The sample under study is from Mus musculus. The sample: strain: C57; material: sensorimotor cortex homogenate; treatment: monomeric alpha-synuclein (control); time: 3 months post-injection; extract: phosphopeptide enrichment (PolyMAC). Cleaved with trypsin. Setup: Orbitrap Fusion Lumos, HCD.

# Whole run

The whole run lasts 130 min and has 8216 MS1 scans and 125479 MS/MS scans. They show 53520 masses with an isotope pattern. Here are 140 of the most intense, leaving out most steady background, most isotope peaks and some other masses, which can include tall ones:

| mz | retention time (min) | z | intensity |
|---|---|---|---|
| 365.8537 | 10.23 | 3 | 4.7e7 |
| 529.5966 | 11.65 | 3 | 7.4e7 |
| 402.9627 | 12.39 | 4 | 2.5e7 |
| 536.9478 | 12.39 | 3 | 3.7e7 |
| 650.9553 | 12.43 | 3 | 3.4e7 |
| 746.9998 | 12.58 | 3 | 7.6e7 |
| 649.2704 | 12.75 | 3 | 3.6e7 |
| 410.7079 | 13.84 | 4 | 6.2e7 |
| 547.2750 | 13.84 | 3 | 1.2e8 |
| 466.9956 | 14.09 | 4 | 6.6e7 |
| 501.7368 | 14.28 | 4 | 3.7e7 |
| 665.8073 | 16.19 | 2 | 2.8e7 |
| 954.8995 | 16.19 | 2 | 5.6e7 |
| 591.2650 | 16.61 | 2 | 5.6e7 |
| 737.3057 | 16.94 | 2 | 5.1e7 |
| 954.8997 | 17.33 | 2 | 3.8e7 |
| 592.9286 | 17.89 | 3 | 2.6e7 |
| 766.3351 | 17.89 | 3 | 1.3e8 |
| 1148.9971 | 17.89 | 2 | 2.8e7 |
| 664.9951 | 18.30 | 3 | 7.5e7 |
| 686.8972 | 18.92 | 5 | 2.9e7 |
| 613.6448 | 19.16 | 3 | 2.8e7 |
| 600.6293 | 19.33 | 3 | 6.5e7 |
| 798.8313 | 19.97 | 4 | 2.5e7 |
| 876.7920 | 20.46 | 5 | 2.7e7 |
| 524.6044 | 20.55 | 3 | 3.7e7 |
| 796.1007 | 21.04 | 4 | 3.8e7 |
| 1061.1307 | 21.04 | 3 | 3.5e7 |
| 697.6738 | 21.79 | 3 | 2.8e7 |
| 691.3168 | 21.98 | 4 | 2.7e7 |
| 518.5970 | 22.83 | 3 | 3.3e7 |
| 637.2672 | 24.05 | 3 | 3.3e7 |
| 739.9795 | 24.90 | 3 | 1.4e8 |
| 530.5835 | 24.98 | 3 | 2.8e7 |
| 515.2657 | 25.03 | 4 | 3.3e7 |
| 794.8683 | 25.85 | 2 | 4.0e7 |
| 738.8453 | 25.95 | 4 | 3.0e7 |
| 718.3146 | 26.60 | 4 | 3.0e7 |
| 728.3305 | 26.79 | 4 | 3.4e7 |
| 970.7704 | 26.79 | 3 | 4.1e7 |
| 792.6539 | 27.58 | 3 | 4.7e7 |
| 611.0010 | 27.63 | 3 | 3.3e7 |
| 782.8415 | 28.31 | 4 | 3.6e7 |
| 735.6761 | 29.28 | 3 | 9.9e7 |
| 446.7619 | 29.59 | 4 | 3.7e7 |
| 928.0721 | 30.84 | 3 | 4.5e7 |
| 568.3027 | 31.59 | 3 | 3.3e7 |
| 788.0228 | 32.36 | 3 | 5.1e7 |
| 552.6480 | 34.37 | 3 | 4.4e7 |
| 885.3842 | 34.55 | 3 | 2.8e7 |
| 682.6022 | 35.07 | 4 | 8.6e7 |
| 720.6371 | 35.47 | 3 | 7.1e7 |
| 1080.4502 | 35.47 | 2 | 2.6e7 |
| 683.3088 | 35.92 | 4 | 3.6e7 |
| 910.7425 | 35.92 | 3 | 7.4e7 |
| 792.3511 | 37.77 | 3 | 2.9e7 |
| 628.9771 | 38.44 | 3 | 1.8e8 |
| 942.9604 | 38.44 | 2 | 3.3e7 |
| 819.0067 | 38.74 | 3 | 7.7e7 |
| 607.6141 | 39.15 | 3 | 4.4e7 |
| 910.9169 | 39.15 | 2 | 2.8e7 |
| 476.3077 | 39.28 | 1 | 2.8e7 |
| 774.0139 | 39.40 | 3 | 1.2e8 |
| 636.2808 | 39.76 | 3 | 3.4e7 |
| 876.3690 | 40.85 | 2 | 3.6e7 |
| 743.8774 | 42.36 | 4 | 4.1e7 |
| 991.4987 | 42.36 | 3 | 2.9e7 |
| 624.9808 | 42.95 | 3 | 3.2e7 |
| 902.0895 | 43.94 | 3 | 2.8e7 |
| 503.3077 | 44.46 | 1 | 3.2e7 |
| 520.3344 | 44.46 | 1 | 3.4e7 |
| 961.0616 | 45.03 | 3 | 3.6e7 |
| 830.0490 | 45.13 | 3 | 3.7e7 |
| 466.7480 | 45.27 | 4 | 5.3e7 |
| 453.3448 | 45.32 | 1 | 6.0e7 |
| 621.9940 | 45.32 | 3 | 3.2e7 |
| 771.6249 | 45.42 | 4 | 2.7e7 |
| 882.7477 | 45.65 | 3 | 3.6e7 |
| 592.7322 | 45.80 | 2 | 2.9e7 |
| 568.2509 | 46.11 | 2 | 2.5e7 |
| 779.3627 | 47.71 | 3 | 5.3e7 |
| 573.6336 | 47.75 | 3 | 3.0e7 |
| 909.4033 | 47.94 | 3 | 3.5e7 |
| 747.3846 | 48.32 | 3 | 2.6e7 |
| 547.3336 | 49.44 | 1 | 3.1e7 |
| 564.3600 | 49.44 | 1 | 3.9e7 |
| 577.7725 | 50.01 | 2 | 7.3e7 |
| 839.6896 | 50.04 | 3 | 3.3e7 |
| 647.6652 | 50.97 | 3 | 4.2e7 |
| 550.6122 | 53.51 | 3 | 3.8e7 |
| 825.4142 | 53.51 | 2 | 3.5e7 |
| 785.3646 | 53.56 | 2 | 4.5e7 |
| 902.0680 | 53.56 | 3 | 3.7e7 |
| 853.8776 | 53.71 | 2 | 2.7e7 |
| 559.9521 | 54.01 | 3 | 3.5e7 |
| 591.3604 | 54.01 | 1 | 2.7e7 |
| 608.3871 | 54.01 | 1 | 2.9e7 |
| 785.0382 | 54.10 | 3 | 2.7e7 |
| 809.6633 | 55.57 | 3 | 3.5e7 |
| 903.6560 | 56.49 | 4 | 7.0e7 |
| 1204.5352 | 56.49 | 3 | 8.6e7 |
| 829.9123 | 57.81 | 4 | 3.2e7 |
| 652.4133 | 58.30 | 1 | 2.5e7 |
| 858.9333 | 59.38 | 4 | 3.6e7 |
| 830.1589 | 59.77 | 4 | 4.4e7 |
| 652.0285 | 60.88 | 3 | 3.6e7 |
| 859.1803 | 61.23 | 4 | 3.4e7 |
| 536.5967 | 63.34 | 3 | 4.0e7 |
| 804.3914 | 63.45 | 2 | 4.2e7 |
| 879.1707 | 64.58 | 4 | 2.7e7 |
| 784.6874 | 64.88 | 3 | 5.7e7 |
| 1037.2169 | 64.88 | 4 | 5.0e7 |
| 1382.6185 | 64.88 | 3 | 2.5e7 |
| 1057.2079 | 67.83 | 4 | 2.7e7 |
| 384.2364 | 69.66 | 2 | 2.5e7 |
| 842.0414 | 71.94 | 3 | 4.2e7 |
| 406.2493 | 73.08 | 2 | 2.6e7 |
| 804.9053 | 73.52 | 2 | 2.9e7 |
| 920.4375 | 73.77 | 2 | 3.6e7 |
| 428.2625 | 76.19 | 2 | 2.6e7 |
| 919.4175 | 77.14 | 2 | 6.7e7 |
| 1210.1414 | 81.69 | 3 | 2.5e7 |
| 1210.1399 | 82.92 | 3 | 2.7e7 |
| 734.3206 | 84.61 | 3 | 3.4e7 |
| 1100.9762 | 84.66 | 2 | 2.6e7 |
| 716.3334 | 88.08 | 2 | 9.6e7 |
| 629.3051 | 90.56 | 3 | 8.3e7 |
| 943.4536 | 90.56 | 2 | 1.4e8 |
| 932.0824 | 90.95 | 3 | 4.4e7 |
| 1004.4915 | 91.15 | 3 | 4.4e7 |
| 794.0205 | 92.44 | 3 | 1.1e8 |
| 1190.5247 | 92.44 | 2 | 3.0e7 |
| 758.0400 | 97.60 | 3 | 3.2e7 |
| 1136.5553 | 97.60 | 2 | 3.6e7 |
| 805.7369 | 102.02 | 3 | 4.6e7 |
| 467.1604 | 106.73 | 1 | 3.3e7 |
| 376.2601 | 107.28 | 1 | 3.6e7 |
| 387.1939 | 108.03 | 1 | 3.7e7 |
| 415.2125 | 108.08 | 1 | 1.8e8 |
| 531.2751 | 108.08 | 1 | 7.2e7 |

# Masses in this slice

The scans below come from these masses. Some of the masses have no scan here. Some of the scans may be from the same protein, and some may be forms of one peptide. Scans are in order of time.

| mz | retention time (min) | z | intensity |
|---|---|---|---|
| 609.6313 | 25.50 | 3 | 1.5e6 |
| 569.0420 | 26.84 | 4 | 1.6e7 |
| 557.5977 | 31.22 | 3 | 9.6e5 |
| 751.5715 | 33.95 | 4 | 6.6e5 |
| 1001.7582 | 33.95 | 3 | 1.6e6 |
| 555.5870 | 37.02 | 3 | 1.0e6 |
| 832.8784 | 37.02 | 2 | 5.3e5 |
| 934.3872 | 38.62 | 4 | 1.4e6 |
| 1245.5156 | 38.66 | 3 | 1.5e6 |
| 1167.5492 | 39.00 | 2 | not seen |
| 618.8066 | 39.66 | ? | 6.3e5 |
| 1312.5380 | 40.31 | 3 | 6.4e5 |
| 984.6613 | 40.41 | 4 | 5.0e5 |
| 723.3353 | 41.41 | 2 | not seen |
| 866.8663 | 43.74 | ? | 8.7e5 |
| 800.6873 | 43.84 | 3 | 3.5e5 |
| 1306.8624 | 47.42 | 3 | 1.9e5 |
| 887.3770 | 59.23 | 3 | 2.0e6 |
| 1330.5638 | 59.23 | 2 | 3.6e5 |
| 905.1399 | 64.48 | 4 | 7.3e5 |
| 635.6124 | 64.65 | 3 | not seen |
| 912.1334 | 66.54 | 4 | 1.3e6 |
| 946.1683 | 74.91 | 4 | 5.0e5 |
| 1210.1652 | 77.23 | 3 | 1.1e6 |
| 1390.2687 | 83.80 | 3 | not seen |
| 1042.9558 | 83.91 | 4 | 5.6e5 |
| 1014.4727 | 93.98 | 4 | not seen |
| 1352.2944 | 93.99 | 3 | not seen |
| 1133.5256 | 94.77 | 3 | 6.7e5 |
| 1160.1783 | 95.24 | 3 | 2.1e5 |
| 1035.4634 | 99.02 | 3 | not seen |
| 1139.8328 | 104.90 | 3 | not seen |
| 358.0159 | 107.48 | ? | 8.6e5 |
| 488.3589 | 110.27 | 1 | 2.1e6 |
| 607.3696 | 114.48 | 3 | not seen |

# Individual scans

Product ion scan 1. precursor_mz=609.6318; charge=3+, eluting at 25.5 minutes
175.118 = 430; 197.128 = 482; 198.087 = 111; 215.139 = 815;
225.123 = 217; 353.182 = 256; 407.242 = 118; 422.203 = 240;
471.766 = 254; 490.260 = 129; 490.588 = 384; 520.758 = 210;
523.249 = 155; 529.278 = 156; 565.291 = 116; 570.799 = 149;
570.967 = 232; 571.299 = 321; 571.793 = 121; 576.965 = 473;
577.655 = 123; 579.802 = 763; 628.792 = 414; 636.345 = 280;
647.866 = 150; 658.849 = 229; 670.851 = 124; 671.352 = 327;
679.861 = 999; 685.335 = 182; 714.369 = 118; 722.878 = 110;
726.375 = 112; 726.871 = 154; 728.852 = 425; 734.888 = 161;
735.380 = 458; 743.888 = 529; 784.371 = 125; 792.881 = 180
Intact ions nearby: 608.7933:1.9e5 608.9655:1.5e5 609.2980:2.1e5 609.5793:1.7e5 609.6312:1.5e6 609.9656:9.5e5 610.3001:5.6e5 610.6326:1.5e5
Peak annotations: y1 (175.118); a2 (215.139); b2-H2O (225.123); b3-H2O (353.182); y7-H3PO4^2 (407.242); y8-H3PO4^2 (471.766); y8^2 (520.758); y9-H3PO4^2 (529.278); precursor-H3PO4^3 (576.965); y10-H3PO4^2 (579.802); y10^2 (628.792); y11-H3PO4^2 (636.345); y12-H3PO4^2 (679.861); y11^2 (685.335); y12^2 (728.852); y13-H3PO4^2 (743.888); y13-NH3^2 (784.371); y13^2 (792.881)
Candidates, best first:
#1 EIQSITDES[Phospho]RGSIRR - tentative
#2 EIQSITDESRGS[Phospho]IRR - tentative

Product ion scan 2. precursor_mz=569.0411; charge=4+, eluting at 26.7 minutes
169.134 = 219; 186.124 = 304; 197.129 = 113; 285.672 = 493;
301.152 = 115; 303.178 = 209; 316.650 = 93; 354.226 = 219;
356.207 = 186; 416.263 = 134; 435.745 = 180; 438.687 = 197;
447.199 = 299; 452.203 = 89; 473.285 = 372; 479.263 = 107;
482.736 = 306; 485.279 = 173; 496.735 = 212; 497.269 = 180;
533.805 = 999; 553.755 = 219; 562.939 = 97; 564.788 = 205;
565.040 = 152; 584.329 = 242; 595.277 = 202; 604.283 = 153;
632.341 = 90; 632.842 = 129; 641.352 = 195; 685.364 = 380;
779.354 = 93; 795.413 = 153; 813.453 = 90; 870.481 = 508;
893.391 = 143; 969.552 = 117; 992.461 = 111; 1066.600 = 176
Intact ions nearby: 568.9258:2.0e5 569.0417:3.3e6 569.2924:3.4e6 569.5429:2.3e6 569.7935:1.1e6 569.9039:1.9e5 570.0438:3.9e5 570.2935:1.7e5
Peak annotations: y9^2 (533.805); precursor-NH3^4 (564.788); precursor-NH3^4+i (565.040); y10^2 (584.329); y13-NH3^2 (795.413); y9 (1066.600)
Candidates, best first:
#1 VM[Oxidation]ATFTEFYTTLLGFVNFR - tentative

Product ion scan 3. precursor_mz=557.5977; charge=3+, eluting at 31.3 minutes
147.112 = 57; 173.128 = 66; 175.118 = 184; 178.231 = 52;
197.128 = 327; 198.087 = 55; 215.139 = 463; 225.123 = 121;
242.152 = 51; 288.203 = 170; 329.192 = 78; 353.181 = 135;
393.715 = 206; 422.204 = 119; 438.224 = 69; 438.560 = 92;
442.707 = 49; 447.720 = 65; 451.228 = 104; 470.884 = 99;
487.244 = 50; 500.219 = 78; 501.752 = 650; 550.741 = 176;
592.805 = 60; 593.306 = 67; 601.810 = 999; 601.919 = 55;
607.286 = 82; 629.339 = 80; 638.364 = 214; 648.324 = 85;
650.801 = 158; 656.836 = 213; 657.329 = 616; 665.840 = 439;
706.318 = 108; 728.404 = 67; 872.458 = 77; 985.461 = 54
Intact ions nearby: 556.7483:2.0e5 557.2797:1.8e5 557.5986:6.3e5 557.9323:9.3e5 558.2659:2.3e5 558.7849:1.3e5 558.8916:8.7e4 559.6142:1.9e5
Peak annotations: y1 (175.118); a2 (215.139); b2-H2O (225.123); internal IQ (242.152); y2 (288.203); y6-H3PO4^2 (329.192); b3-H2O (353.181); y7-H3PO4^2 (393.715); y7^2 (442.707); y8-H3PO4^2 (451.228); y8^2 (500.219); y9-H3PO4^2 (501.752); y9^2 (550.741); y11-H3PO4^2 (601.810); y10^2 (607.286); y11^2 (650.801); y12-H3PO4^2 (665.840); y12-NH3^2 (706.318); b9-H3PO4 (985.461)
Candidates, best first:
#1 EIQSITDES[Phospho]RGSIR - tentative
#2 EIQSITDESRGS[Phospho]IR - tentative

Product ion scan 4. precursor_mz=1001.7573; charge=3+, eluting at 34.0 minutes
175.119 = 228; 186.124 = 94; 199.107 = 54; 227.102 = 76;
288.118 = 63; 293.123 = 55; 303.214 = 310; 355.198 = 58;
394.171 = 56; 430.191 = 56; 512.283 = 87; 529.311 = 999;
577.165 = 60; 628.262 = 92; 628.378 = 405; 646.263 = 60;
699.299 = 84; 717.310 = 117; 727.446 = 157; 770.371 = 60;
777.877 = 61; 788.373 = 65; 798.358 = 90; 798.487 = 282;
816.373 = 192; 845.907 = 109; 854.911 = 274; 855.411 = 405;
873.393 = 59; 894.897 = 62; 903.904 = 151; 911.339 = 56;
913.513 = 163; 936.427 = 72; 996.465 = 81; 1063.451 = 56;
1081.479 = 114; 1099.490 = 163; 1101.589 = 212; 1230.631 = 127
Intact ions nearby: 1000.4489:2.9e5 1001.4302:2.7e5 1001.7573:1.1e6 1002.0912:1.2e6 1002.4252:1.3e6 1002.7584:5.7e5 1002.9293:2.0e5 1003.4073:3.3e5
Peak annotations: y1 (175.119); internal GK (186.124); internal PE-CO (199.107); internal PE (227.102); y2 (303.214); internal PEK (355.198); b4 (430.191); y4-NH3 (512.283); y4 (529.311); b6-H3PO4 (628.262); y5 (628.378); b7-H3PO4 (699.299); y6 (727.446); b8-H3PO4 (798.358); y7 (798.487); y17-H2O^2 (903.904); y8 (913.513); b11-H3PO4 (1081.479); y10 (1101.589); y11 (1230.631)
Candidates, best first:
#1 EN[Deamidated]GKS[Phospho]EAVGPEPGS[Phospho]SGEETSDAVVPEKR - good

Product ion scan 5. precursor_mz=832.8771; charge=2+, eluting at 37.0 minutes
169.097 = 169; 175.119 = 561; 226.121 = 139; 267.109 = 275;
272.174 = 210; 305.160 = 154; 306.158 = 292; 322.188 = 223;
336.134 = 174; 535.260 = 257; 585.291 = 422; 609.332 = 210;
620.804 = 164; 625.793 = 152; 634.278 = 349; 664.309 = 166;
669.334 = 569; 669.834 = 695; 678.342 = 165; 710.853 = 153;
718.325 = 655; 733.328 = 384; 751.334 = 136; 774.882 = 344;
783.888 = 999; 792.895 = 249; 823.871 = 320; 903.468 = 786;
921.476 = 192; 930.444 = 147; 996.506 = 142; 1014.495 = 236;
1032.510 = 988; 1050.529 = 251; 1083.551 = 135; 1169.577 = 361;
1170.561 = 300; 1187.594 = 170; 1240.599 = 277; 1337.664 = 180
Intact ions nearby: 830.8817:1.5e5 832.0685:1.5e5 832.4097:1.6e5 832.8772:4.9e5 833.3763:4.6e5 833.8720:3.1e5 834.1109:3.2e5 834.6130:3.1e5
Peak annotations: internal PA (169.097); y1 (175.119); internal PQ (226.121); internal HE (267.109); y2-NH3 (305.160); internal PAH (306.158); y2 (322.188); b6 (535.260); y10-H3PO4^2 (585.291); y5 (609.332); y11-H3PO4^2 (620.804); y10^2 (634.278); b7 (664.309); y12-H3PO4^2 (669.334); y12-H3PO4^2+i (669.834); y12^2 (718.325); b8-H3PO4 (733.328); precursor-H3PO4^2 (783.888); precursor-H2O^2 (823.871); y8-H3PO4 (903.468); y9-H3PO4 (1032.510); y10-H3PO4 (1169.577); y11-H3PO4 (1240.599); y12-H3PO4 (1337.664)
Candidates, best first:
#1 AGTPAHES[Phospho]PQSSIFR - good
#2 AGTPAHESPQS[Phospho]SIFR - speculative
#3 AGTPAHESPQSS[Phospho]IFR - speculative

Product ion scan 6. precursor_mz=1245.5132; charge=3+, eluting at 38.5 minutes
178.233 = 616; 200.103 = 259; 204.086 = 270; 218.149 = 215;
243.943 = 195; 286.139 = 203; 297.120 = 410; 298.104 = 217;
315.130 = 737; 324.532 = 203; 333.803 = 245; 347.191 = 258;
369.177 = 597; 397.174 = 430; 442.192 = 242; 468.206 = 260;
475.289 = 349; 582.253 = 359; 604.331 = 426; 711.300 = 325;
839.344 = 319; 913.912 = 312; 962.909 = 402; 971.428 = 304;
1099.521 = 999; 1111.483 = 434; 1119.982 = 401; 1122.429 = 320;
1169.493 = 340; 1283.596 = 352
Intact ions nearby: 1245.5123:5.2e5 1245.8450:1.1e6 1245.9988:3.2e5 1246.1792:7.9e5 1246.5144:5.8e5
Peak annotations: b2 (200.103); y2 (218.149); internal ADV (286.139); b3-H2O (297.120); b3-NH3 (298.104); b3 (315.130); y3 (347.191); b4-NH3 (397.174); b5-NH3 (468.206); y4 (475.289); b6-H2O (582.253); y5 (604.331); b7-NH3 (711.300); y10-H3PO4 (1099.521)
Candidates, best first:
#1 QADVADQQTTELPAENGETENQS[Phospho]PAS[Phospho]EEEKEAK picked at isotope +1 - fair
#2 QADVADQQTTELPAENGET[Phospho]ENQSPAS[Phospho]EEEKEAK picked at isotope +1 - speculative

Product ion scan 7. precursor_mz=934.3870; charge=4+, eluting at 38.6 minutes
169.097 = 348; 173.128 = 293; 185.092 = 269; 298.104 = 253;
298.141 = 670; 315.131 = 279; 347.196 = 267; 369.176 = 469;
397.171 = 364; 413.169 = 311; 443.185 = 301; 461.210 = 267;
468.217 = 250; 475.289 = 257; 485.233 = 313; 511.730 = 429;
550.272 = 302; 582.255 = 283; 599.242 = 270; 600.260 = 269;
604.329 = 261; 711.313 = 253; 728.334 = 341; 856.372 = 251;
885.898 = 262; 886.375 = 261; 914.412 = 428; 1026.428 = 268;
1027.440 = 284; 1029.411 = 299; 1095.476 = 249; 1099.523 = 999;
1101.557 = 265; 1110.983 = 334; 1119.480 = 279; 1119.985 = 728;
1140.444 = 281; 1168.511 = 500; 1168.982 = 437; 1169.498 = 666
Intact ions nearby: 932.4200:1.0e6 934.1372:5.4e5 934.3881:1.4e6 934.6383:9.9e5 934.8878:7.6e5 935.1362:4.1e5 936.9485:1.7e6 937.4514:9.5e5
Peak annotations: internal PA (169.097); b3-NH3 (298.104); internal PAE (298.141); b3 (315.131); y3 (347.196); b4-NH3 (397.171); internal ADQQ (443.185); b5-NH3 (468.217); y4 (475.289); b5 (485.233); y10-H3PO4^2 (550.272); b6-H2O (582.255); b6 (600.260); y5 (604.329); b7 (728.334); b8 (856.372); y8 (1029.411); y10-H3PO4 (1099.523); b11-H2O (1169.498)
Candidates, best first:
#1 QADVADQQTTELPAENGETENQS[Phospho]PAS[Phospho]EEEKEAK picked at isotope +1 - fair
#2 QADVADQQTTELPAENGET[Phospho]ENQSPAS[Phospho]EEEKEAK picked at isotope +1 - speculative
#3 QADVADQQTT[Phospho]ELPAENGETENQSPAS[Phospho]EEEKEAK picked at isotope +1 - speculative
#4 QADVADQQT[Phospho]TELPAENGETENQSPAS[Phospho]EEEKEAK picked at isotope +1 - speculative

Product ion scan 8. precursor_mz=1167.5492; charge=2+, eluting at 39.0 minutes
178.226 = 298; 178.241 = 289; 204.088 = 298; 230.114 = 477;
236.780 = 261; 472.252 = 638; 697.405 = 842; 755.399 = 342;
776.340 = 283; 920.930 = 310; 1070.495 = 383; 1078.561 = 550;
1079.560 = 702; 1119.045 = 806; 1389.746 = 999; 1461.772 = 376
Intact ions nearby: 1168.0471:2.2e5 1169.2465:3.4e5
Peak annotations: b2 (230.114); y4 (472.252); y6 (697.405); y10-H3PO4 (1078.561); y10-H3PO4+i (1079.560); y13-H3PO4 (1389.746)
Candidates, best first:
#1 TQESC[Carbamidomethyl]GIAPLTPSQS[Phospho]PKPEAR - fair
#2 TQESC[Carbamidomethyl]GIAPLTPS[Phospho]QSPKPEAR - speculative

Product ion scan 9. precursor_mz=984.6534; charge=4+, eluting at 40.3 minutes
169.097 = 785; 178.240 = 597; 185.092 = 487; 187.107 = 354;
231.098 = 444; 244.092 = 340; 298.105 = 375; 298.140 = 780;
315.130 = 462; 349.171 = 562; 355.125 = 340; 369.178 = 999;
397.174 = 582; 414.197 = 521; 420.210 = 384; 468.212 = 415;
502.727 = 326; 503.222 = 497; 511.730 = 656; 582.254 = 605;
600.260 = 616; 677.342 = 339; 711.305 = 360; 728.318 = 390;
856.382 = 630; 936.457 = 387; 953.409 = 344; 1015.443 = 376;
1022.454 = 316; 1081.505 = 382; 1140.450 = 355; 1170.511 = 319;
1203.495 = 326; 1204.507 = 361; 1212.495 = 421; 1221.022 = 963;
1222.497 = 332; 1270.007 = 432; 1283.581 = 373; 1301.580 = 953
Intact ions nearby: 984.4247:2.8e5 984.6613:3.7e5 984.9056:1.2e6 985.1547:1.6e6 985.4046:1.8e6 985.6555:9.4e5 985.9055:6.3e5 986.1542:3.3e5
Peak annotations: internal PA (169.097); internal TE (231.098); internal DQ (244.092); b3-NH3 (298.105); internal PAE (298.140); b3 (315.130); y3 (349.171); b4-NH3 (397.174); b4 (414.197); y4 (420.210); y8^2 (468.212); b6-H2O (582.254); b6 (600.260); y6 (677.342); b7-NH3 (711.305); b7 (728.318); b8 (856.382); b12-NH3 (1283.581); y12-H3PO4 (1301.580)
Candidates, best first:
#1 QADVADQQTTELPAENGETENQS[Phospho]PAS[Phospho]EEEKEAKSD - fair
#2 QADVADQQTTELPAENGET[Phospho]ENQSPAS[Phospho]EEEKEAKSD - speculative
#3 QADVADQQTT[Phospho]ELPAENGETENQSPAS[Phospho]EEEKEAKSD - speculative

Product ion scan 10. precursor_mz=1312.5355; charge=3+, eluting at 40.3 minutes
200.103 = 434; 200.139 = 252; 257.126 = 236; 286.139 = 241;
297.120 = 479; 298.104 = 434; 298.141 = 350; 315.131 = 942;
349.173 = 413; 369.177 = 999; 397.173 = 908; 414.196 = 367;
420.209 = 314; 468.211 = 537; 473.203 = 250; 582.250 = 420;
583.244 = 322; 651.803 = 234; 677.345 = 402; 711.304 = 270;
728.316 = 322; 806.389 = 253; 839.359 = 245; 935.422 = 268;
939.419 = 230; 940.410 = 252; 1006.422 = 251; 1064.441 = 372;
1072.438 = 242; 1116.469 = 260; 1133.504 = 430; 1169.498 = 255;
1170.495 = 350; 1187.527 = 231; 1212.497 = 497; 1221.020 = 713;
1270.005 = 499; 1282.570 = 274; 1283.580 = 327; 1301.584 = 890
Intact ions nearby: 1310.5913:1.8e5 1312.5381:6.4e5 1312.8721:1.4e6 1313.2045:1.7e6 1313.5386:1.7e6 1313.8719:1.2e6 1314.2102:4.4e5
Peak annotations: b2 (200.103); internal AK (200.139); internal QQ (257.126); internal ADV (286.139); b3-H2O (297.120); b3-NH3 (298.104); internal PAE (298.141); b3 (315.131); y3 (349.173); b4-NH3 (397.173); b4 (414.196); y4 (420.209); y8^2 (468.211); internal DQQT (473.203); b6-H2O (582.250); b6-NH3 (583.244); y6 (677.345); b7-NH3 (711.304); b7 (728.316); y7 (806.389); b8-NH3 (839.359); y8 (935.422); b9-H2O (939.419); b9-NH3 (940.410); y10-H3PO4 (1133.504); b11-H2O (1169.498); b11-NH3 (1170.495); b11 (1187.527); b12-H2O (1282.570); b12-NH3 (1283.580); y12-H3PO4 (1301.584)
Candidates, best first:
#1 QADVADQQTTELPAENGETENQS[Phospho]PAS[Phospho]EEEKEAKSD - good

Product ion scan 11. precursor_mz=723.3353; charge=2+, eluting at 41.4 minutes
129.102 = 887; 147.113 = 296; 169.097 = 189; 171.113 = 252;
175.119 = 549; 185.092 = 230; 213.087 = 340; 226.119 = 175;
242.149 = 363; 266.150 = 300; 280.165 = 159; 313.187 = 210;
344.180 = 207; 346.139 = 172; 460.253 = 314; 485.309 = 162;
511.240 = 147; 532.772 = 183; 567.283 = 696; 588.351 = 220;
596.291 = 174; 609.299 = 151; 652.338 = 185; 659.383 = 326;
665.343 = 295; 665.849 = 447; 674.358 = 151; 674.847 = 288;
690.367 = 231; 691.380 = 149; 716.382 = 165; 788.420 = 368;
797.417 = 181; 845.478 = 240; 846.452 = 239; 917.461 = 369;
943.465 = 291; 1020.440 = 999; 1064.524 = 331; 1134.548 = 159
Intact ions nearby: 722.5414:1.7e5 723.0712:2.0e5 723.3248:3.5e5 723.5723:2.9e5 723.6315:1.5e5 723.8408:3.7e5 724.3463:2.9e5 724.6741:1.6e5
Peak annotations: y1 (175.119); y4 (460.253); y9^2 (532.772); y10-H3PO4^2 (567.283); y5 (588.351); y6 (659.383); precursor-H3PO4^2 (674.358); y7 (788.420); y8 (917.461); y9 (1064.524)
Candidates, best first:
#1 ITS[Phospho]FEEAKGLDR - good
#2 IT[Phospho]SFEEAKGLDR - speculative

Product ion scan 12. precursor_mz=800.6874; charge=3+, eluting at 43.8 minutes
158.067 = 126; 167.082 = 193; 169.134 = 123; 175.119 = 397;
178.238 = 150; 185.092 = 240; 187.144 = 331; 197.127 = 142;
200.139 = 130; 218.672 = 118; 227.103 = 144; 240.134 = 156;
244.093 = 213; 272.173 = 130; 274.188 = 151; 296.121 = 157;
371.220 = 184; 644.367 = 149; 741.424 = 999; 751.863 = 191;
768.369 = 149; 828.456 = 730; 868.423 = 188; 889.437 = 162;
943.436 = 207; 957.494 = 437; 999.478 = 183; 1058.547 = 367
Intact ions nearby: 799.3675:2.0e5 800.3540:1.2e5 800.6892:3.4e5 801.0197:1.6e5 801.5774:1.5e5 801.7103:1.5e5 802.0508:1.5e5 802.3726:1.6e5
Peak annotations: internal SP-H2O (167.082); y1 (175.119); internal SP (185.092); b2-H3PO4 (197.127); internal PE (227.103); y2 (274.188); y6^2 (371.220); y5 (644.367); y6 (741.424); y7 (828.456); b9-H3PO4 (943.436); y8 (957.494); y9 (1058.547)
Candidates, best first:
#1 T[Phospho]LKESDSAEGDETESPEQLVR - tentative
#2 TLKES[Phospho]DSAEGDETESPEQLVR - speculative
#3 TLKESDS[Phospho]AEGDETESPEQLVR - speculative

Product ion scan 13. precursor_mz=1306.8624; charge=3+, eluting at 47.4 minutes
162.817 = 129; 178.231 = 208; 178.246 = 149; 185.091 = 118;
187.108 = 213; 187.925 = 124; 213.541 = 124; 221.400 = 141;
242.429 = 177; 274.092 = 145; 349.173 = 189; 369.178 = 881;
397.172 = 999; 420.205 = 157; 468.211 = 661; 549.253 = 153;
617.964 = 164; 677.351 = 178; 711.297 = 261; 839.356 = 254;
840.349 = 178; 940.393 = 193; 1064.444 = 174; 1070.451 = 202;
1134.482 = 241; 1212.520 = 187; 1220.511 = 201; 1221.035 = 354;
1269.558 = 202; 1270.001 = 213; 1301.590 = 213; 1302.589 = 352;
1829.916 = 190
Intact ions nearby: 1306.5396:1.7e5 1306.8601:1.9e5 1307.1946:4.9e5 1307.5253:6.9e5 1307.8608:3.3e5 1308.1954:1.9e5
Against scan 10, the neutral mass is about 17.02 Da lighter. Shared peaks include scan 10's y3, y4 and y6. Shifted by that mass: scan 10's b4 to 397.172, b7 to 711.297.
Peak annotations: y3 (349.173); a4 (369.178); b4 (397.172); y4 (420.205); b5 (468.211); y5 (549.253); y6 (677.351); b7 (711.297); b8 (839.356); y12-H3PO4 (1301.590)
Candidates, best first:
#1 [Gln->pyro-Glu]-QADVADQQTTELPAENGETENQS[Phospho]PAS[Phospho]EEEKEAKSD - fair
#2 [Gln->pyro-Glu]-QADVADQQTT[Phospho]ELPAENGETENQSPAS[Phospho]EEEKEAKSD - speculative
#3 [Gln->pyro-Glu]-QADVADQQTTELPAENGET[Phospho]ENQSPAS[Phospho]EEEKEAKSD - speculative

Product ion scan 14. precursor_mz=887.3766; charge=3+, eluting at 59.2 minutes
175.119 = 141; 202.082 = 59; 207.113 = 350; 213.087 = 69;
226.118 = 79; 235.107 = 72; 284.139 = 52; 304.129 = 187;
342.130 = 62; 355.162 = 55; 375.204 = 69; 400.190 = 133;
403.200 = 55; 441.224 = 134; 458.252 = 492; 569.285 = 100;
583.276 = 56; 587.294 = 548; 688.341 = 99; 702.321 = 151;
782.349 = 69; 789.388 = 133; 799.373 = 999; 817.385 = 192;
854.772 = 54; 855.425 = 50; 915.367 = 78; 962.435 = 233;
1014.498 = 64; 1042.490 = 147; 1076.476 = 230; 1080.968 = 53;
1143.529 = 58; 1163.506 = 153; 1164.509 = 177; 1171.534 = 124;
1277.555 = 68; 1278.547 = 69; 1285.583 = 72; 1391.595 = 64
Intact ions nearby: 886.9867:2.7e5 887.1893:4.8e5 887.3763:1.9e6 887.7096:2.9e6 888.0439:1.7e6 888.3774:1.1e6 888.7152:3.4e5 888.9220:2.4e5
Peak annotations: y1 (175.119); internal NS (202.082); a2 (207.113); internal PD (213.087); internal PQ (226.118); b2 (235.107); internal PW (284.139); b3-H3PO4 (304.129); internal PDE (342.130); internal EPQ (355.162); y6^2 (400.190); b4-H3PO4 (403.200); y3-NH3 (441.224); y3 (458.252); y4-H2O (569.285); y4 (587.294); b6-H3PO4 (688.341); y5 (702.321); y6-NH3 (782.349); y6 (799.373); b7-H3PO4 (817.385); b7 (915.367); y7 (962.435); b9-H3PO4 (1042.490); y8 (1076.476); y9 (1163.506); y19-H3PO4^2 (1164.509); b10-H3PO4 (1171.534); y10 (1277.555); y10+i (1278.547); b11-H3PO4 (1285.583); y11 (1391.595)
Candidates, best first:
#1 SFS[Phospho]VEREPQENNSNYPDEPWR - firm

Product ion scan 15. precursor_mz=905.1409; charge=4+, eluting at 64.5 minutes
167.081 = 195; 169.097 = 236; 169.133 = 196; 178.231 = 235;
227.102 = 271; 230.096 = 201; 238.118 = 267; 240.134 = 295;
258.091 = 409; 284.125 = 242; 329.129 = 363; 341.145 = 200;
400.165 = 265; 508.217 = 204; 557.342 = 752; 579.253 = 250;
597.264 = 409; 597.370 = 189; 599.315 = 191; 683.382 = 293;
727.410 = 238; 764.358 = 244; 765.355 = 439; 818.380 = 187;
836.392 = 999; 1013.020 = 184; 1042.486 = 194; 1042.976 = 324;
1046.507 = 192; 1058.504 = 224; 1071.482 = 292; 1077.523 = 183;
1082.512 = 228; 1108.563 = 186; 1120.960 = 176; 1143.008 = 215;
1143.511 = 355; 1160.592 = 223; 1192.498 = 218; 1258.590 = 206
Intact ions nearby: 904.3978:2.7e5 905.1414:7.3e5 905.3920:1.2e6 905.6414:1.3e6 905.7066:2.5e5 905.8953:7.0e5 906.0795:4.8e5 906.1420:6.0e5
Peak annotations: internal AAP (240.134); internal GPE (284.125); internal APC[Carbamidomethyl] (329.129); b4 (341.145); internal FDH (400.165); b7-H2O (508.217); y5 (557.342); b8-H2O (579.253); b8 (597.264); y7-H3PO4 (683.382); b10 (765.355); b11-H2O (818.380); b11 (836.392); y22-H3PO4^2 (1143.008); y22-H3PO4^2+i (1143.511)
Candidates, best first:
#1 GGPEGGAAPAAPC[Carbamidomethyl]AAGSGPADTEMEEVFDHGS[Phospho]PGKQK - tentative

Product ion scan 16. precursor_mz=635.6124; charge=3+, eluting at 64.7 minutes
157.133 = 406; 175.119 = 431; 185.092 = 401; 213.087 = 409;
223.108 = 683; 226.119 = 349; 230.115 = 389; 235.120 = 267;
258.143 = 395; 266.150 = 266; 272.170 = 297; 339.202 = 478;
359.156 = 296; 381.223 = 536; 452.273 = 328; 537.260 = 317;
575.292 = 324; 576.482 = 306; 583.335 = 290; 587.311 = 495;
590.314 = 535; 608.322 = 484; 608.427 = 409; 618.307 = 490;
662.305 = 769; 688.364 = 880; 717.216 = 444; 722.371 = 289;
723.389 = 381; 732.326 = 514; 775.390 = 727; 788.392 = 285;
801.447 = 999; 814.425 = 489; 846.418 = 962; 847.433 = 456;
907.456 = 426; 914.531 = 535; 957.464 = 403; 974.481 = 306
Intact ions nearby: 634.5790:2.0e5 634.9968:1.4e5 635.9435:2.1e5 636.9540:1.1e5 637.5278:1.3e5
Peak annotations: y2-H2O (258.143); y5 (662.305); b6 (717.216); b7-H3PO4 (732.326); y6 (775.390); y7 (846.418); y8-NH3 (957.464); y8 (974.481)
Candidates, best first:
#1 S[Phospho]YSSPDITQALQEEEK - speculative
#2 SY[Phospho]SSPDITQALQEEEK - speculative
#3 SYSS[Phospho]PDITQALQEEEK - speculative

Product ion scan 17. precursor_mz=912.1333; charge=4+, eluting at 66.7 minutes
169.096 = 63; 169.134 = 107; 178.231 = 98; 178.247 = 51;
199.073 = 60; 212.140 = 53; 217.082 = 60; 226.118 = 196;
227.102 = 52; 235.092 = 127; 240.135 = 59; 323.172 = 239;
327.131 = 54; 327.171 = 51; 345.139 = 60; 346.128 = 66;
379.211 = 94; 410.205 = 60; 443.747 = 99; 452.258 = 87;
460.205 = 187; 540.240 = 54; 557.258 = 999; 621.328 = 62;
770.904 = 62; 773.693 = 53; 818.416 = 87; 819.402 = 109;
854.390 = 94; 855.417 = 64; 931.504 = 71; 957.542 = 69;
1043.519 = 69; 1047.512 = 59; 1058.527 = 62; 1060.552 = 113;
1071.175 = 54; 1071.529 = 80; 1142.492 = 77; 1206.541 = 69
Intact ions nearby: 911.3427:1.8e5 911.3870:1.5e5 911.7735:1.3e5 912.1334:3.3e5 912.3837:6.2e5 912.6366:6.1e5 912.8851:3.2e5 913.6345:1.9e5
Peak annotations: none
Candidates, best first: no confident match

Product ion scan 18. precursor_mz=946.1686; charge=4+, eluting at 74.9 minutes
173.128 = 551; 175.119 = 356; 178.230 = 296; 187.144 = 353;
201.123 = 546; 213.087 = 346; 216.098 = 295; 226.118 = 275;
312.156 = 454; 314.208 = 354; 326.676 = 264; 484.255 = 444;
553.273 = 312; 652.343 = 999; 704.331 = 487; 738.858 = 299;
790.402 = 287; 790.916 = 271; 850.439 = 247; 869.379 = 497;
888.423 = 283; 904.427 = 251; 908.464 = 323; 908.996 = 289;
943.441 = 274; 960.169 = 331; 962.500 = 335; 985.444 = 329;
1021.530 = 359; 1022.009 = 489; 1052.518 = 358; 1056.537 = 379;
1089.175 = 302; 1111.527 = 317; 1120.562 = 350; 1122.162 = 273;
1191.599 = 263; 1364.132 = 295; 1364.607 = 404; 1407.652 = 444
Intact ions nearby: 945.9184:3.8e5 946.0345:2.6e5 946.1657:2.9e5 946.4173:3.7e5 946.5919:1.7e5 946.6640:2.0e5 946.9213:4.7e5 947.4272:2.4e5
Peak annotations: y1 (175.119); a2 (187.144); y6^2 (326.676); y4 (484.255); y6 (652.343); y8 (850.439); y16^2 (908.464); b9-H3PO4 (943.441); y18^2 (1021.530); y20-H3PO4^2 (1120.562)
Candidates, best first:
#1 TLKES[Phospho]DSAEGDETES[Phospho]PEQLVREPWGPTPAPPDR picked at isotope +1 - tentative
#2 TLKESDS[Phospho]AEGDETES[Phospho]PEQLVREPWGPTPAPPDR picked at isotope +1 - speculative
#3 T[Phospho]LKESDSAEGDETES[Phospho]PEQLVREPWGPTPAPPDR picked at isotope +1 - speculative

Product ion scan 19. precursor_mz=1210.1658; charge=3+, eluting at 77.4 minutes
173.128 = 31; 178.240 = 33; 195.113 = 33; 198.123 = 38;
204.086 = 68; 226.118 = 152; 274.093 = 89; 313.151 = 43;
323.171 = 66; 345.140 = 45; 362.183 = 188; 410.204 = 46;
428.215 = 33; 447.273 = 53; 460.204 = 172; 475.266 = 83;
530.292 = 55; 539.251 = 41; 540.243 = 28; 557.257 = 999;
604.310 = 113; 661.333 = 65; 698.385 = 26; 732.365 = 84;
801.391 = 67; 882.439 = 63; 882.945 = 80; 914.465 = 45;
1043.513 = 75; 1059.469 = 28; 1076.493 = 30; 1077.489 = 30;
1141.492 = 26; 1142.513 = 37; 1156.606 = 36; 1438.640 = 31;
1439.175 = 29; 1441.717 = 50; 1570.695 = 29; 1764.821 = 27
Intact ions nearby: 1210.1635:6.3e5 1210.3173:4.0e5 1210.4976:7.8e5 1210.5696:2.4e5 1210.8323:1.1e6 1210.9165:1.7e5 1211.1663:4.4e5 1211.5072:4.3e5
Peak annotations: internal PP (195.113); internal QP-CO (198.123); internal QP (226.118); internal PQS (313.151); internal QPP (323.171); y3-H2O (345.140); b3 (362.183); internal PPQS (410.204); a4 (447.273); y4 (460.204); b4 (475.266); y5-H2O (539.251); y5 (557.257); b5 (604.310); b6 (661.333); b7 (732.365); b8-H3PO4 (801.391); b10-H3PO4 (1043.513); b10 (1141.492); b11-H3PO4 (1156.606)
Candidates, best first:
#1 [Gln->pyro-Glu]-QLHIEGAS[Phospho]LELS[Phospho]DDDTESKTSDVNDTQPPQSE - tentative
#2 [Gln->pyro-Glu]-QLHIEGAS[Phospho]LELSDDDTESKTS[Phospho]DVNDTQPPQSE - speculative
#3 [Gln->pyro-Glu]-QLHIEGAS[Phospho]LELSDDDTES[Phospho]KTSDVNDTQPPQSE - speculative
#4 [Gln->pyro-Glu]-QLHIEGAS[Phospho]LELSDDDTESKT[Phospho]SDVNDTQPPQSE - speculative

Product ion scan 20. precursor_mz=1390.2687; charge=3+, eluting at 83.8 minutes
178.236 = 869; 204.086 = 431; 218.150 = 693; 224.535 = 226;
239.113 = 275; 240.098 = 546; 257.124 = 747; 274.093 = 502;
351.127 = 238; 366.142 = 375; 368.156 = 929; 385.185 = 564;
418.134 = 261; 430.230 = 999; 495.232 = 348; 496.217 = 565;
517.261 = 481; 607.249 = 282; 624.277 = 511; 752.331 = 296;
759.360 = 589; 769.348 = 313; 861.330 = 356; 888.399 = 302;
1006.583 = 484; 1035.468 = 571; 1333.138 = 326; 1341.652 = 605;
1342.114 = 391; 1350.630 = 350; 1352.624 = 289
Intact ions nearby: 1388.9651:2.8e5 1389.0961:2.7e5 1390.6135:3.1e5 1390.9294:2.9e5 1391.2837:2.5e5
Peak annotations: y2 (218.150); b2-H2O (239.113); b2-NH3 (240.098); b2 (257.124); b3-NH3 (368.156); b3 (385.185); y4 (430.230); b4-H2O (495.232); b4-NH3 (496.217); y5 (517.261); b5-NH3 (624.277); b6-NH3 (752.331); y7 (759.360); b6 (769.348); y8 (888.399); y9 (1035.468); y12 (1350.630)
Candidates, best first:
#1 QQQQQQQQQQQEQQHS[Phospho]SFEDELSEVFENQSPDAK - tentative
#2 QQQQQQQQQQQEQQHSS[Phospho]FEDELSEVFENQSPDAK - tentative
#3 QQQQQQQQQQQEQQHSSFEDELS[Phospho]EVFENQSPDAK - speculative

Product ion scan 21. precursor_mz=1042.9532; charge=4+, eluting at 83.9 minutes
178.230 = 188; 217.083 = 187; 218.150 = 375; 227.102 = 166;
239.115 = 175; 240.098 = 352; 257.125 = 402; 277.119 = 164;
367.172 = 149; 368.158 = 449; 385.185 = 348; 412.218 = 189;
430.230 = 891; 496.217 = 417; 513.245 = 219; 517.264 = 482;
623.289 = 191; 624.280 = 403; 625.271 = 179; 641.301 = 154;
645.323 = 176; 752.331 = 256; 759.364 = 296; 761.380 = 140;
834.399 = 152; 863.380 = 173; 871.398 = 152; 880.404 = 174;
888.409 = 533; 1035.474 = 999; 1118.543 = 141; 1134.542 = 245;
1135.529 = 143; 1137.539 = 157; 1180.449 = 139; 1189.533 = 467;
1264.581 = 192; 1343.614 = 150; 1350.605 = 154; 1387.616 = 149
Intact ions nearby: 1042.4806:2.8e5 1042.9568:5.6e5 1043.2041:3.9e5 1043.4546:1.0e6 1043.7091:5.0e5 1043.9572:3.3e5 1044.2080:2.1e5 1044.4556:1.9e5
Peak annotations: internal SE (217.083); y2 (218.150); b2-H2O (239.115); b2-NH3 (240.098); b2 (257.125); internal FE (277.119); b3-H2O (367.172); b3-NH3 (368.158); b3 (385.185); y4-H2O (412.218); y4 (430.230); b4-NH3 (496.217); b4 (513.245); y5 (517.264); b5-H2O (623.289); b5-NH3 (624.280); b5 (641.301); y6 (645.323); b6-NH3 (752.331); y7 (759.364); y8 (888.409); y9 (1035.474); y10 (1134.542); b9-H2O (1135.529)
Candidates, best first:
#1 QQQQQQQQQQQEQQHS[Phospho]SFEDELSEVFENQSPDAK - tentative
#2 QQQQQQQQQQQEQQHSS[Phospho]FEDELSEVFENQSPDAK - tentative
#3 QQQQQQQQQQQEQQHSSFEDELS[Phospho]EVFENQSPDAK - speculative

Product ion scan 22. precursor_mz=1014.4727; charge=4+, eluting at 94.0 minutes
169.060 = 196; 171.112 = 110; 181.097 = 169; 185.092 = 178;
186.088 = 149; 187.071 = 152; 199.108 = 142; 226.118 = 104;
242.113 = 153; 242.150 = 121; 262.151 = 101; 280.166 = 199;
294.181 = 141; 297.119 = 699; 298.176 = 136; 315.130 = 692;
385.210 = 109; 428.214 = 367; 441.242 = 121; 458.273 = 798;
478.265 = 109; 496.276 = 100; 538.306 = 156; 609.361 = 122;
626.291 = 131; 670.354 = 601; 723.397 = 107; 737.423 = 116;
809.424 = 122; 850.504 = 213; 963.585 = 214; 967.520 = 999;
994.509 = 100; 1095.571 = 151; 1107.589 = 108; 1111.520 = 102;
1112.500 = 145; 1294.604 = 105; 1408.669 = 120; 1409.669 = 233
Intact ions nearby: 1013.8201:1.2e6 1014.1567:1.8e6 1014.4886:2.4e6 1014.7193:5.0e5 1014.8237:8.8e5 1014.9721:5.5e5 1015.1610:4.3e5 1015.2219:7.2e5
Peak annotations: b2 (242.150); y2 (262.151); internal PSL-H2O (280.166); internal PSL (298.176); y4-NH3 (441.242); y4 (458.273); internal PTPSL (496.276); internal PTPSLI (609.361); internal PQGSQQ (626.291); y6 (670.354); b7 (737.423); b8 (850.504); b9 (963.585); y9 (967.520); y10 (1095.571)
Candidates, best first:
#1 QILPTPSLIPTIEEEDS[Phospho]DEDC[Carbamidomethyl]PQGSQQPSLPDPVSR - speculative
#2 QILPTPSLIPTIEEEDSDEDC[Carbamidomethyl]PQGS[Phospho]QQPSLPDPVSR - speculative
#3 QILPTPSLIPT[Phospho]IEEEDSDEDC[Carbamidomethyl]PQGSQQPSLPDPVSR - speculative

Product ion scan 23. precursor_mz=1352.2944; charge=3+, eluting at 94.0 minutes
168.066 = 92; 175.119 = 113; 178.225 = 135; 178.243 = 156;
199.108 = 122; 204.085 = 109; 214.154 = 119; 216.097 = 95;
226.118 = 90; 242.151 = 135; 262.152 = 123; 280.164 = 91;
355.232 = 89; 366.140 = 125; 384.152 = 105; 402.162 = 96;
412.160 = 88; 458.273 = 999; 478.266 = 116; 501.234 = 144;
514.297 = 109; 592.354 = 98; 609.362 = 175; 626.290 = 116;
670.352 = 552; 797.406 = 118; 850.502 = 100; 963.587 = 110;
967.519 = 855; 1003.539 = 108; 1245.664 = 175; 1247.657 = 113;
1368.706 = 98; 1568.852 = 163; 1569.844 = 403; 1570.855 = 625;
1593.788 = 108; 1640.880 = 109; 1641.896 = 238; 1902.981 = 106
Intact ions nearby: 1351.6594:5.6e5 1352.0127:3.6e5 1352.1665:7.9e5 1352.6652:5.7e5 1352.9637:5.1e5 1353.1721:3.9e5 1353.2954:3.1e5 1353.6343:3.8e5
Peak annotations: y1 (175.119); internal PT (199.108); a2 (214.154); internal PQ (226.118); b2 (242.151); y2 (262.152); b3 (355.232); y4 (458.273); internal PTPSLI (609.362); y6 (670.352); b8 (850.502); b9 (963.587); y9 (967.519)
Candidates, best first:
#1 QILPTPSLIPTIEEEDSDEDC[Carbamidomethyl]PQGS[Phospho]QQPSLPDPVSR - fair
#2 QILPTPSLIPT[Phospho]IEEEDSDEDC[Carbamidomethyl]PQGSQQPSLPDPVSR - speculative
#3 QILPTPSLIPTIEEEDS[Phospho]DEDC[Carbamidomethyl]PQGSQQPSLPDPVSR - speculative

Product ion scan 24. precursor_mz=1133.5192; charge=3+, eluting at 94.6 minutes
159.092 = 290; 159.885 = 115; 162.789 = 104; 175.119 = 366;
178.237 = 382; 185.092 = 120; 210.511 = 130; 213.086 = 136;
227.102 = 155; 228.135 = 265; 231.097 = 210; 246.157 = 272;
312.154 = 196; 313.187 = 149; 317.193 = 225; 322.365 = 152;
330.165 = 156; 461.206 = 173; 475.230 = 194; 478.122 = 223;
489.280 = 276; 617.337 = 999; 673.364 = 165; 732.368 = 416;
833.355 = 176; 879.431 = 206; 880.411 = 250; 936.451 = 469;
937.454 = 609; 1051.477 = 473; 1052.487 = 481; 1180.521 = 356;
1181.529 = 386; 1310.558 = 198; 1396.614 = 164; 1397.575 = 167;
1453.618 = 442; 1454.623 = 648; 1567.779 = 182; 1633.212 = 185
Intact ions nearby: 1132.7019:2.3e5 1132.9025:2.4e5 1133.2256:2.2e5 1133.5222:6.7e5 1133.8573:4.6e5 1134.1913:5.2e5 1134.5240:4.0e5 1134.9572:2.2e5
Peak annotations: y1 (175.119); internal TE-H2O (213.086); internal LN (228.135); internal TE (231.097); y2 (246.157); b3-H2O (312.154); internal VNV (313.187); y3 (317.193); b3 (330.165); b4 (461.206); internal C[Carbamidomethyl]SDD (478.122); y5 (489.280); y7 (617.337); b6 (673.364); y8 (732.368); y9 (879.431); y10 (936.451); y11 (1051.477); y11+i (1052.487); y12 (1180.521); y12+i (1181.529); y14 (1396.614); y15 (1453.618); y15+i (1454.623)
Candidates, best first:
#1 VTEMLVNVLNIC[Carbamidomethyl]SDDELGSEEDGFDGATAAAR - good

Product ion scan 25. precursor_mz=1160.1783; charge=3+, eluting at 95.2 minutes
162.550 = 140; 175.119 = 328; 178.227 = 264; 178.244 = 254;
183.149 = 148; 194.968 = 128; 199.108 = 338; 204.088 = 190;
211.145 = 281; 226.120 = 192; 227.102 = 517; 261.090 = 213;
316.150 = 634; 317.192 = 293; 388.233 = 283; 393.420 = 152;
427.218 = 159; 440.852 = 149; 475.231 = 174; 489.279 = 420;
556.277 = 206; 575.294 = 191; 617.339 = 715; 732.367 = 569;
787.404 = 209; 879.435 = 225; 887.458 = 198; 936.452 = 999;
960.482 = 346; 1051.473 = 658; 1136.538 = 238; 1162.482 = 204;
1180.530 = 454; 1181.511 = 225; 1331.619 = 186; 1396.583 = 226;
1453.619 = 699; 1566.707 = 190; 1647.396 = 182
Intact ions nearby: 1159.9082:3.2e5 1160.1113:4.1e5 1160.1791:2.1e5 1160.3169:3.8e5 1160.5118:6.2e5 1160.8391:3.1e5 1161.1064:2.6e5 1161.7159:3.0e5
Compared with scan 24, this peptide measures about 79.98 Da heavier. Shared peaks include that scan's y7, y8, y9, y10, y11, y12, y14 and y15.
Peak annotations: y1 (175.119); internal EM (261.090); y3 (317.192); y4 (388.233); y5 (489.279); b5-H2O (556.277); y7 (617.339); y8 (732.367); b7 (787.404); y9 (879.435); y10 (936.452); y11 (1051.473); y12 (1180.530); y14 (1396.583); y15 (1453.619); y16 (1566.707)
Candidates, best first:
#1 VTEMLVNVLNIC[Carbamidomethyl]S[Phospho]DDELGSEEDGFDGATAAAR - tentative
#2 VT[Phospho]EMLVNVLNIC[Carbamidomethyl]SDDELGSEEDGFDGATAAAR - speculative

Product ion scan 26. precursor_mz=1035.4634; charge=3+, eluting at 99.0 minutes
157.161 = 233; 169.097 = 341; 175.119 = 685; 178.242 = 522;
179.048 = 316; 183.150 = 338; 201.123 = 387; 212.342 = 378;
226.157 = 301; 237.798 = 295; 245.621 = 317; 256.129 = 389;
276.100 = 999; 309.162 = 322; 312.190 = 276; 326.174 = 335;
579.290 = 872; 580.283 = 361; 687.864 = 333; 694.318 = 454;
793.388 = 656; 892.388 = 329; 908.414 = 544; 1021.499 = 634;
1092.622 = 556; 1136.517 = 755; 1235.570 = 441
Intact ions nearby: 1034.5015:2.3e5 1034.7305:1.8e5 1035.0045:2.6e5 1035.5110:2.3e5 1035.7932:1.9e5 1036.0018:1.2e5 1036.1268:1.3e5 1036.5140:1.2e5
Peak annotations: y1 (175.119); b2 (226.157); b5^2 (309.162); internal PDL (326.174); y5 (579.290); y6 (694.318); y7 (793.388); y8 (908.414); y9 (1021.499); b10-H3PO4 (1092.622); y10 (1136.517); y11 (1235.570)
Candidates, best first:
#1 KPIT[Phospho]PDLLMTPS[Phospho]DQGDVDLDVDFAADR - tentative
#2 KPITPDLLMT[Phospho]PS[Phospho]DQGDVDLDVDFAADR - speculative
#3 KPIT[Phospho]PDLLMT[Phospho]PSDQGDVDLDVDFAADR - speculative

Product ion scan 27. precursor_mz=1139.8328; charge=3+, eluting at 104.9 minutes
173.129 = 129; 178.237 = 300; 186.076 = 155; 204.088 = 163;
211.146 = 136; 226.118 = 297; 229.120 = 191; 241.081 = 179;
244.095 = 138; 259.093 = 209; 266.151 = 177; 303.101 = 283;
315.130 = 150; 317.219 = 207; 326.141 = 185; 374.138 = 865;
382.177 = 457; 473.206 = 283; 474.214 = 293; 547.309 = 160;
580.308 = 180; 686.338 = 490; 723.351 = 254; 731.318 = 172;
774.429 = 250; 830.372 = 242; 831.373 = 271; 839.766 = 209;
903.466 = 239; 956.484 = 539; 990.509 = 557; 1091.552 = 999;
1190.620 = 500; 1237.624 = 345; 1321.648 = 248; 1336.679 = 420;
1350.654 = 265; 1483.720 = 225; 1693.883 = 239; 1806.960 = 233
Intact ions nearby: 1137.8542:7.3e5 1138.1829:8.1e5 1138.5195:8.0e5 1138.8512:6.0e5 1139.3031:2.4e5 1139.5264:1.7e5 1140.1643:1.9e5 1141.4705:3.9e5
Peak annotations: y3 (317.219); b3 (382.177); y5 (547.309); b6 (723.351); y7 (774.429); y8 (903.466); y9 (990.509); y10 (1091.552); y11 (1190.620); y12 (1321.648)
Candidates, best first:
#1 YAFMPLIDDS[Phospho]DDEVEEFMVTSENLTEGIK - good

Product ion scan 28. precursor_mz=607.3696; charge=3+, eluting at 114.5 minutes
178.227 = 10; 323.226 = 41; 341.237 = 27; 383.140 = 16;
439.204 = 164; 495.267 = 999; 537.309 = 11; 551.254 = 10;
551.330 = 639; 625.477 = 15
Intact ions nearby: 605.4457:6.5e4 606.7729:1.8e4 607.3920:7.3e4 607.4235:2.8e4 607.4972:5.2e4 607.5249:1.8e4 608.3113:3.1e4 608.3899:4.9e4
Peak annotations: none
Candidates, best first: no confident match

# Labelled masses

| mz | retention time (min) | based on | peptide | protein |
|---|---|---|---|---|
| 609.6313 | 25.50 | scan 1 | EIQSITDES[Phospho]RGSIRR (site uncertain) | Slc12a5 |
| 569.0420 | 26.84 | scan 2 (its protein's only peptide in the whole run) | VM[Oxidation]ATFTEFYTTLLGFVNFR (only a guess) | Pes1, if the peptide is right (rests on one peptide) |
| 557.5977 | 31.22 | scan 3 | EIQSITDES[Phospho]RGSIR (site uncertain) | Slc12a5 |
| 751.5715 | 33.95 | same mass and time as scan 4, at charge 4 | EN[Deamidated]GKS[Phospho]EAVGPEPGS[Phospho]SGEETSDAVVPEKR | Fam13c |
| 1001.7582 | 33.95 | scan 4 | EN[Deamidated]GKS[Phospho]EAVGPEPGS[Phospho]SGEETSDAVVPEKR | Fam13c |
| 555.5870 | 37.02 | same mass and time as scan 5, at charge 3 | AGTPAHES[Phospho]PQSSIFR (site uncertain) | Fam13c |
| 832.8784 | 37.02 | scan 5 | AGTPAHES[Phospho]PQSSIFR (site uncertain) | Fam13c |
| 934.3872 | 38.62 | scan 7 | QADVADQQTTELPAENGETENQS[Phospho]PAS[Phospho]EEEKEAK picked at isotope +1 (site uncertain) | Hmgn1 |
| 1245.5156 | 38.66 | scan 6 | QADVADQQTTELPAENGETENQS[Phospho]PAS[Phospho]EEEKEAK picked at isotope +1 (site uncertain) | Hmgn1 |
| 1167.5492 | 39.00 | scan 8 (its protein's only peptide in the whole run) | TQESC[Carbamidomethyl]GIAPLTPSQS[Phospho]PKPEAR (site uncertain) | Hspa12b (rests on one peptide) |
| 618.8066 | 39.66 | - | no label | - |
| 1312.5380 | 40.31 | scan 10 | QADVADQQTTELPAENGETENQS[Phospho]PAS[Phospho]EEEKEAKSD | Hmgn1 |
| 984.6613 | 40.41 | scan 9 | QADVADQQTTELPAENGETENQS[Phospho]PAS[Phospho]EEEKEAKSD (site uncertain) | Hmgn1 |
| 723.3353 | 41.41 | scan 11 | ITS[Phospho]FEEAKGLDR (site uncertain) | Ppp3ca |
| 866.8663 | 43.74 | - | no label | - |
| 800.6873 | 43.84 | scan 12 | T[Phospho]LKESDSAEGDETESPEQLVR (site uncertain) | Dennd1a |
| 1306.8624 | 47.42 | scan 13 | [Gln->pyro-Glu]-QADVADQQTTELPAENGETENQS[Phospho]PAS[Phospho]EEEKEAKSD (uncertain) | Hmgn1, if the peptide is right |
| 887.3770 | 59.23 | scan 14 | SFS[Phospho]VEREPQENNSNYPDEPWR | Reps2 |
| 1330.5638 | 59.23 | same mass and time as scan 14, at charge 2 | SFS[Phospho]VEREPQENNSNYPDEPWR | Reps2 |
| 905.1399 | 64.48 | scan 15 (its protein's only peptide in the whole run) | GGPEGGAAPAAPC[Carbamidomethyl]AAGSGPADTEMEEVFDHGS[Phospho]PGKQK (uncertain) | Smarca5, if the peptide is right (rests on one peptide) |
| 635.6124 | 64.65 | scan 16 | S[Phospho]YSSPDITQALQEEEK (site uncertain) | Usp8 |
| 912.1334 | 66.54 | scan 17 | no label | - |
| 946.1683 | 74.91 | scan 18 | TLKES[Phospho]DSAEGDETES[Phospho]PEQLVREPWGPTPAPPDR picked at isotope +1 (site uncertain) | Dennd1a |
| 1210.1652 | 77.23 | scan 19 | [Gln->pyro-Glu]-QLHIEGAS[Phospho]LELS[Phospho]DDDTESKTSDVNDTQPPQSE (only a guess) | Myh10, if the peptide is right |
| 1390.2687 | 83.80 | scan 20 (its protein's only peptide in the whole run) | QQQQQQQQQQQEQQHS[Phospho]SFEDELSEVFENQSPDAK (site uncertain) | Chga (rests on one peptide) |
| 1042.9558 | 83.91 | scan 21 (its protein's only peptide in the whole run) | QQQQQQQQQQQEQQHS[Phospho]SFEDELSEVFENQSPDAK (site uncertain) | Chga (rests on one peptide) |
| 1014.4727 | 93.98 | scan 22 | QILPTPSLIPTIEEEDS[Phospho]DEDC[Carbamidomethyl]PQGSQQPSLPDPVSR (site uncertain) | a variant or close relative of Fam13c |
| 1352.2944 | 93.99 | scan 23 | QILPTPSLIPTIEEEDSDEDC[Carbamidomethyl]PQGS[Phospho]QQPSLPDPVSR (site uncertain) | a variant or close relative of Fam13c |
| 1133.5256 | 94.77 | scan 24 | VTEMLVNVLNIC[Carbamidomethyl]SDDELGSEEDGFDGATAAAR | Ppp3ca |
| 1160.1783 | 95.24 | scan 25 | VTEMLVNVLNIC[Carbamidomethyl]S[Phospho]DDELGSEEDGFDGATAAAR (site uncertain) | Ppp3ca |
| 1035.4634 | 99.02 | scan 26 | KPIT[Phospho]PDLLMTPS[Phospho]DQGDVDLDVDFAADR (site uncertain) | Slc6a7 |
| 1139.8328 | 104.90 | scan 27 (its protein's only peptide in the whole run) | YAFMPLIDDS[Phospho]DDEVEEFMVTSENLTEGIK | Tmem87b (rests on one peptide) |
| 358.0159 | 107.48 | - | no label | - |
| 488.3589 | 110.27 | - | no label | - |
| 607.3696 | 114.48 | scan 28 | no label | - |

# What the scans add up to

- Scans 1 and 3: 2 peptides of Solute carrier family 12 member 5 (Slc12a5, Q91V14). These scans cover residues 952-966 of its 1138 residues.
- Scans 4, 5, 22 and 23: 3 peptides of Protein FAM13C (Fam13c, Q9DBR2) or of its close relatives.
- Scans 6, 7, 9 and 10: 2 peptides of Non-histone chromosomal protein HMG-14 (Hmgn1, P18608). These scans cover residues 62-96 of its 96 residues. Scan 13 may belong here too.
- Scans 11, 24 and 25: 2 peptides of Protein phosphatase 3 catalytic subunit alpha (Ppp3ca, P63328). These scans cover residues 361-392 and 467-478 of its 521 residues.
- Scans 12 and 18: 2 peptides of DENN domain containing 1A (Dennd1a, A2ALU3). These scans cover residues 138-170 of its 277 residues.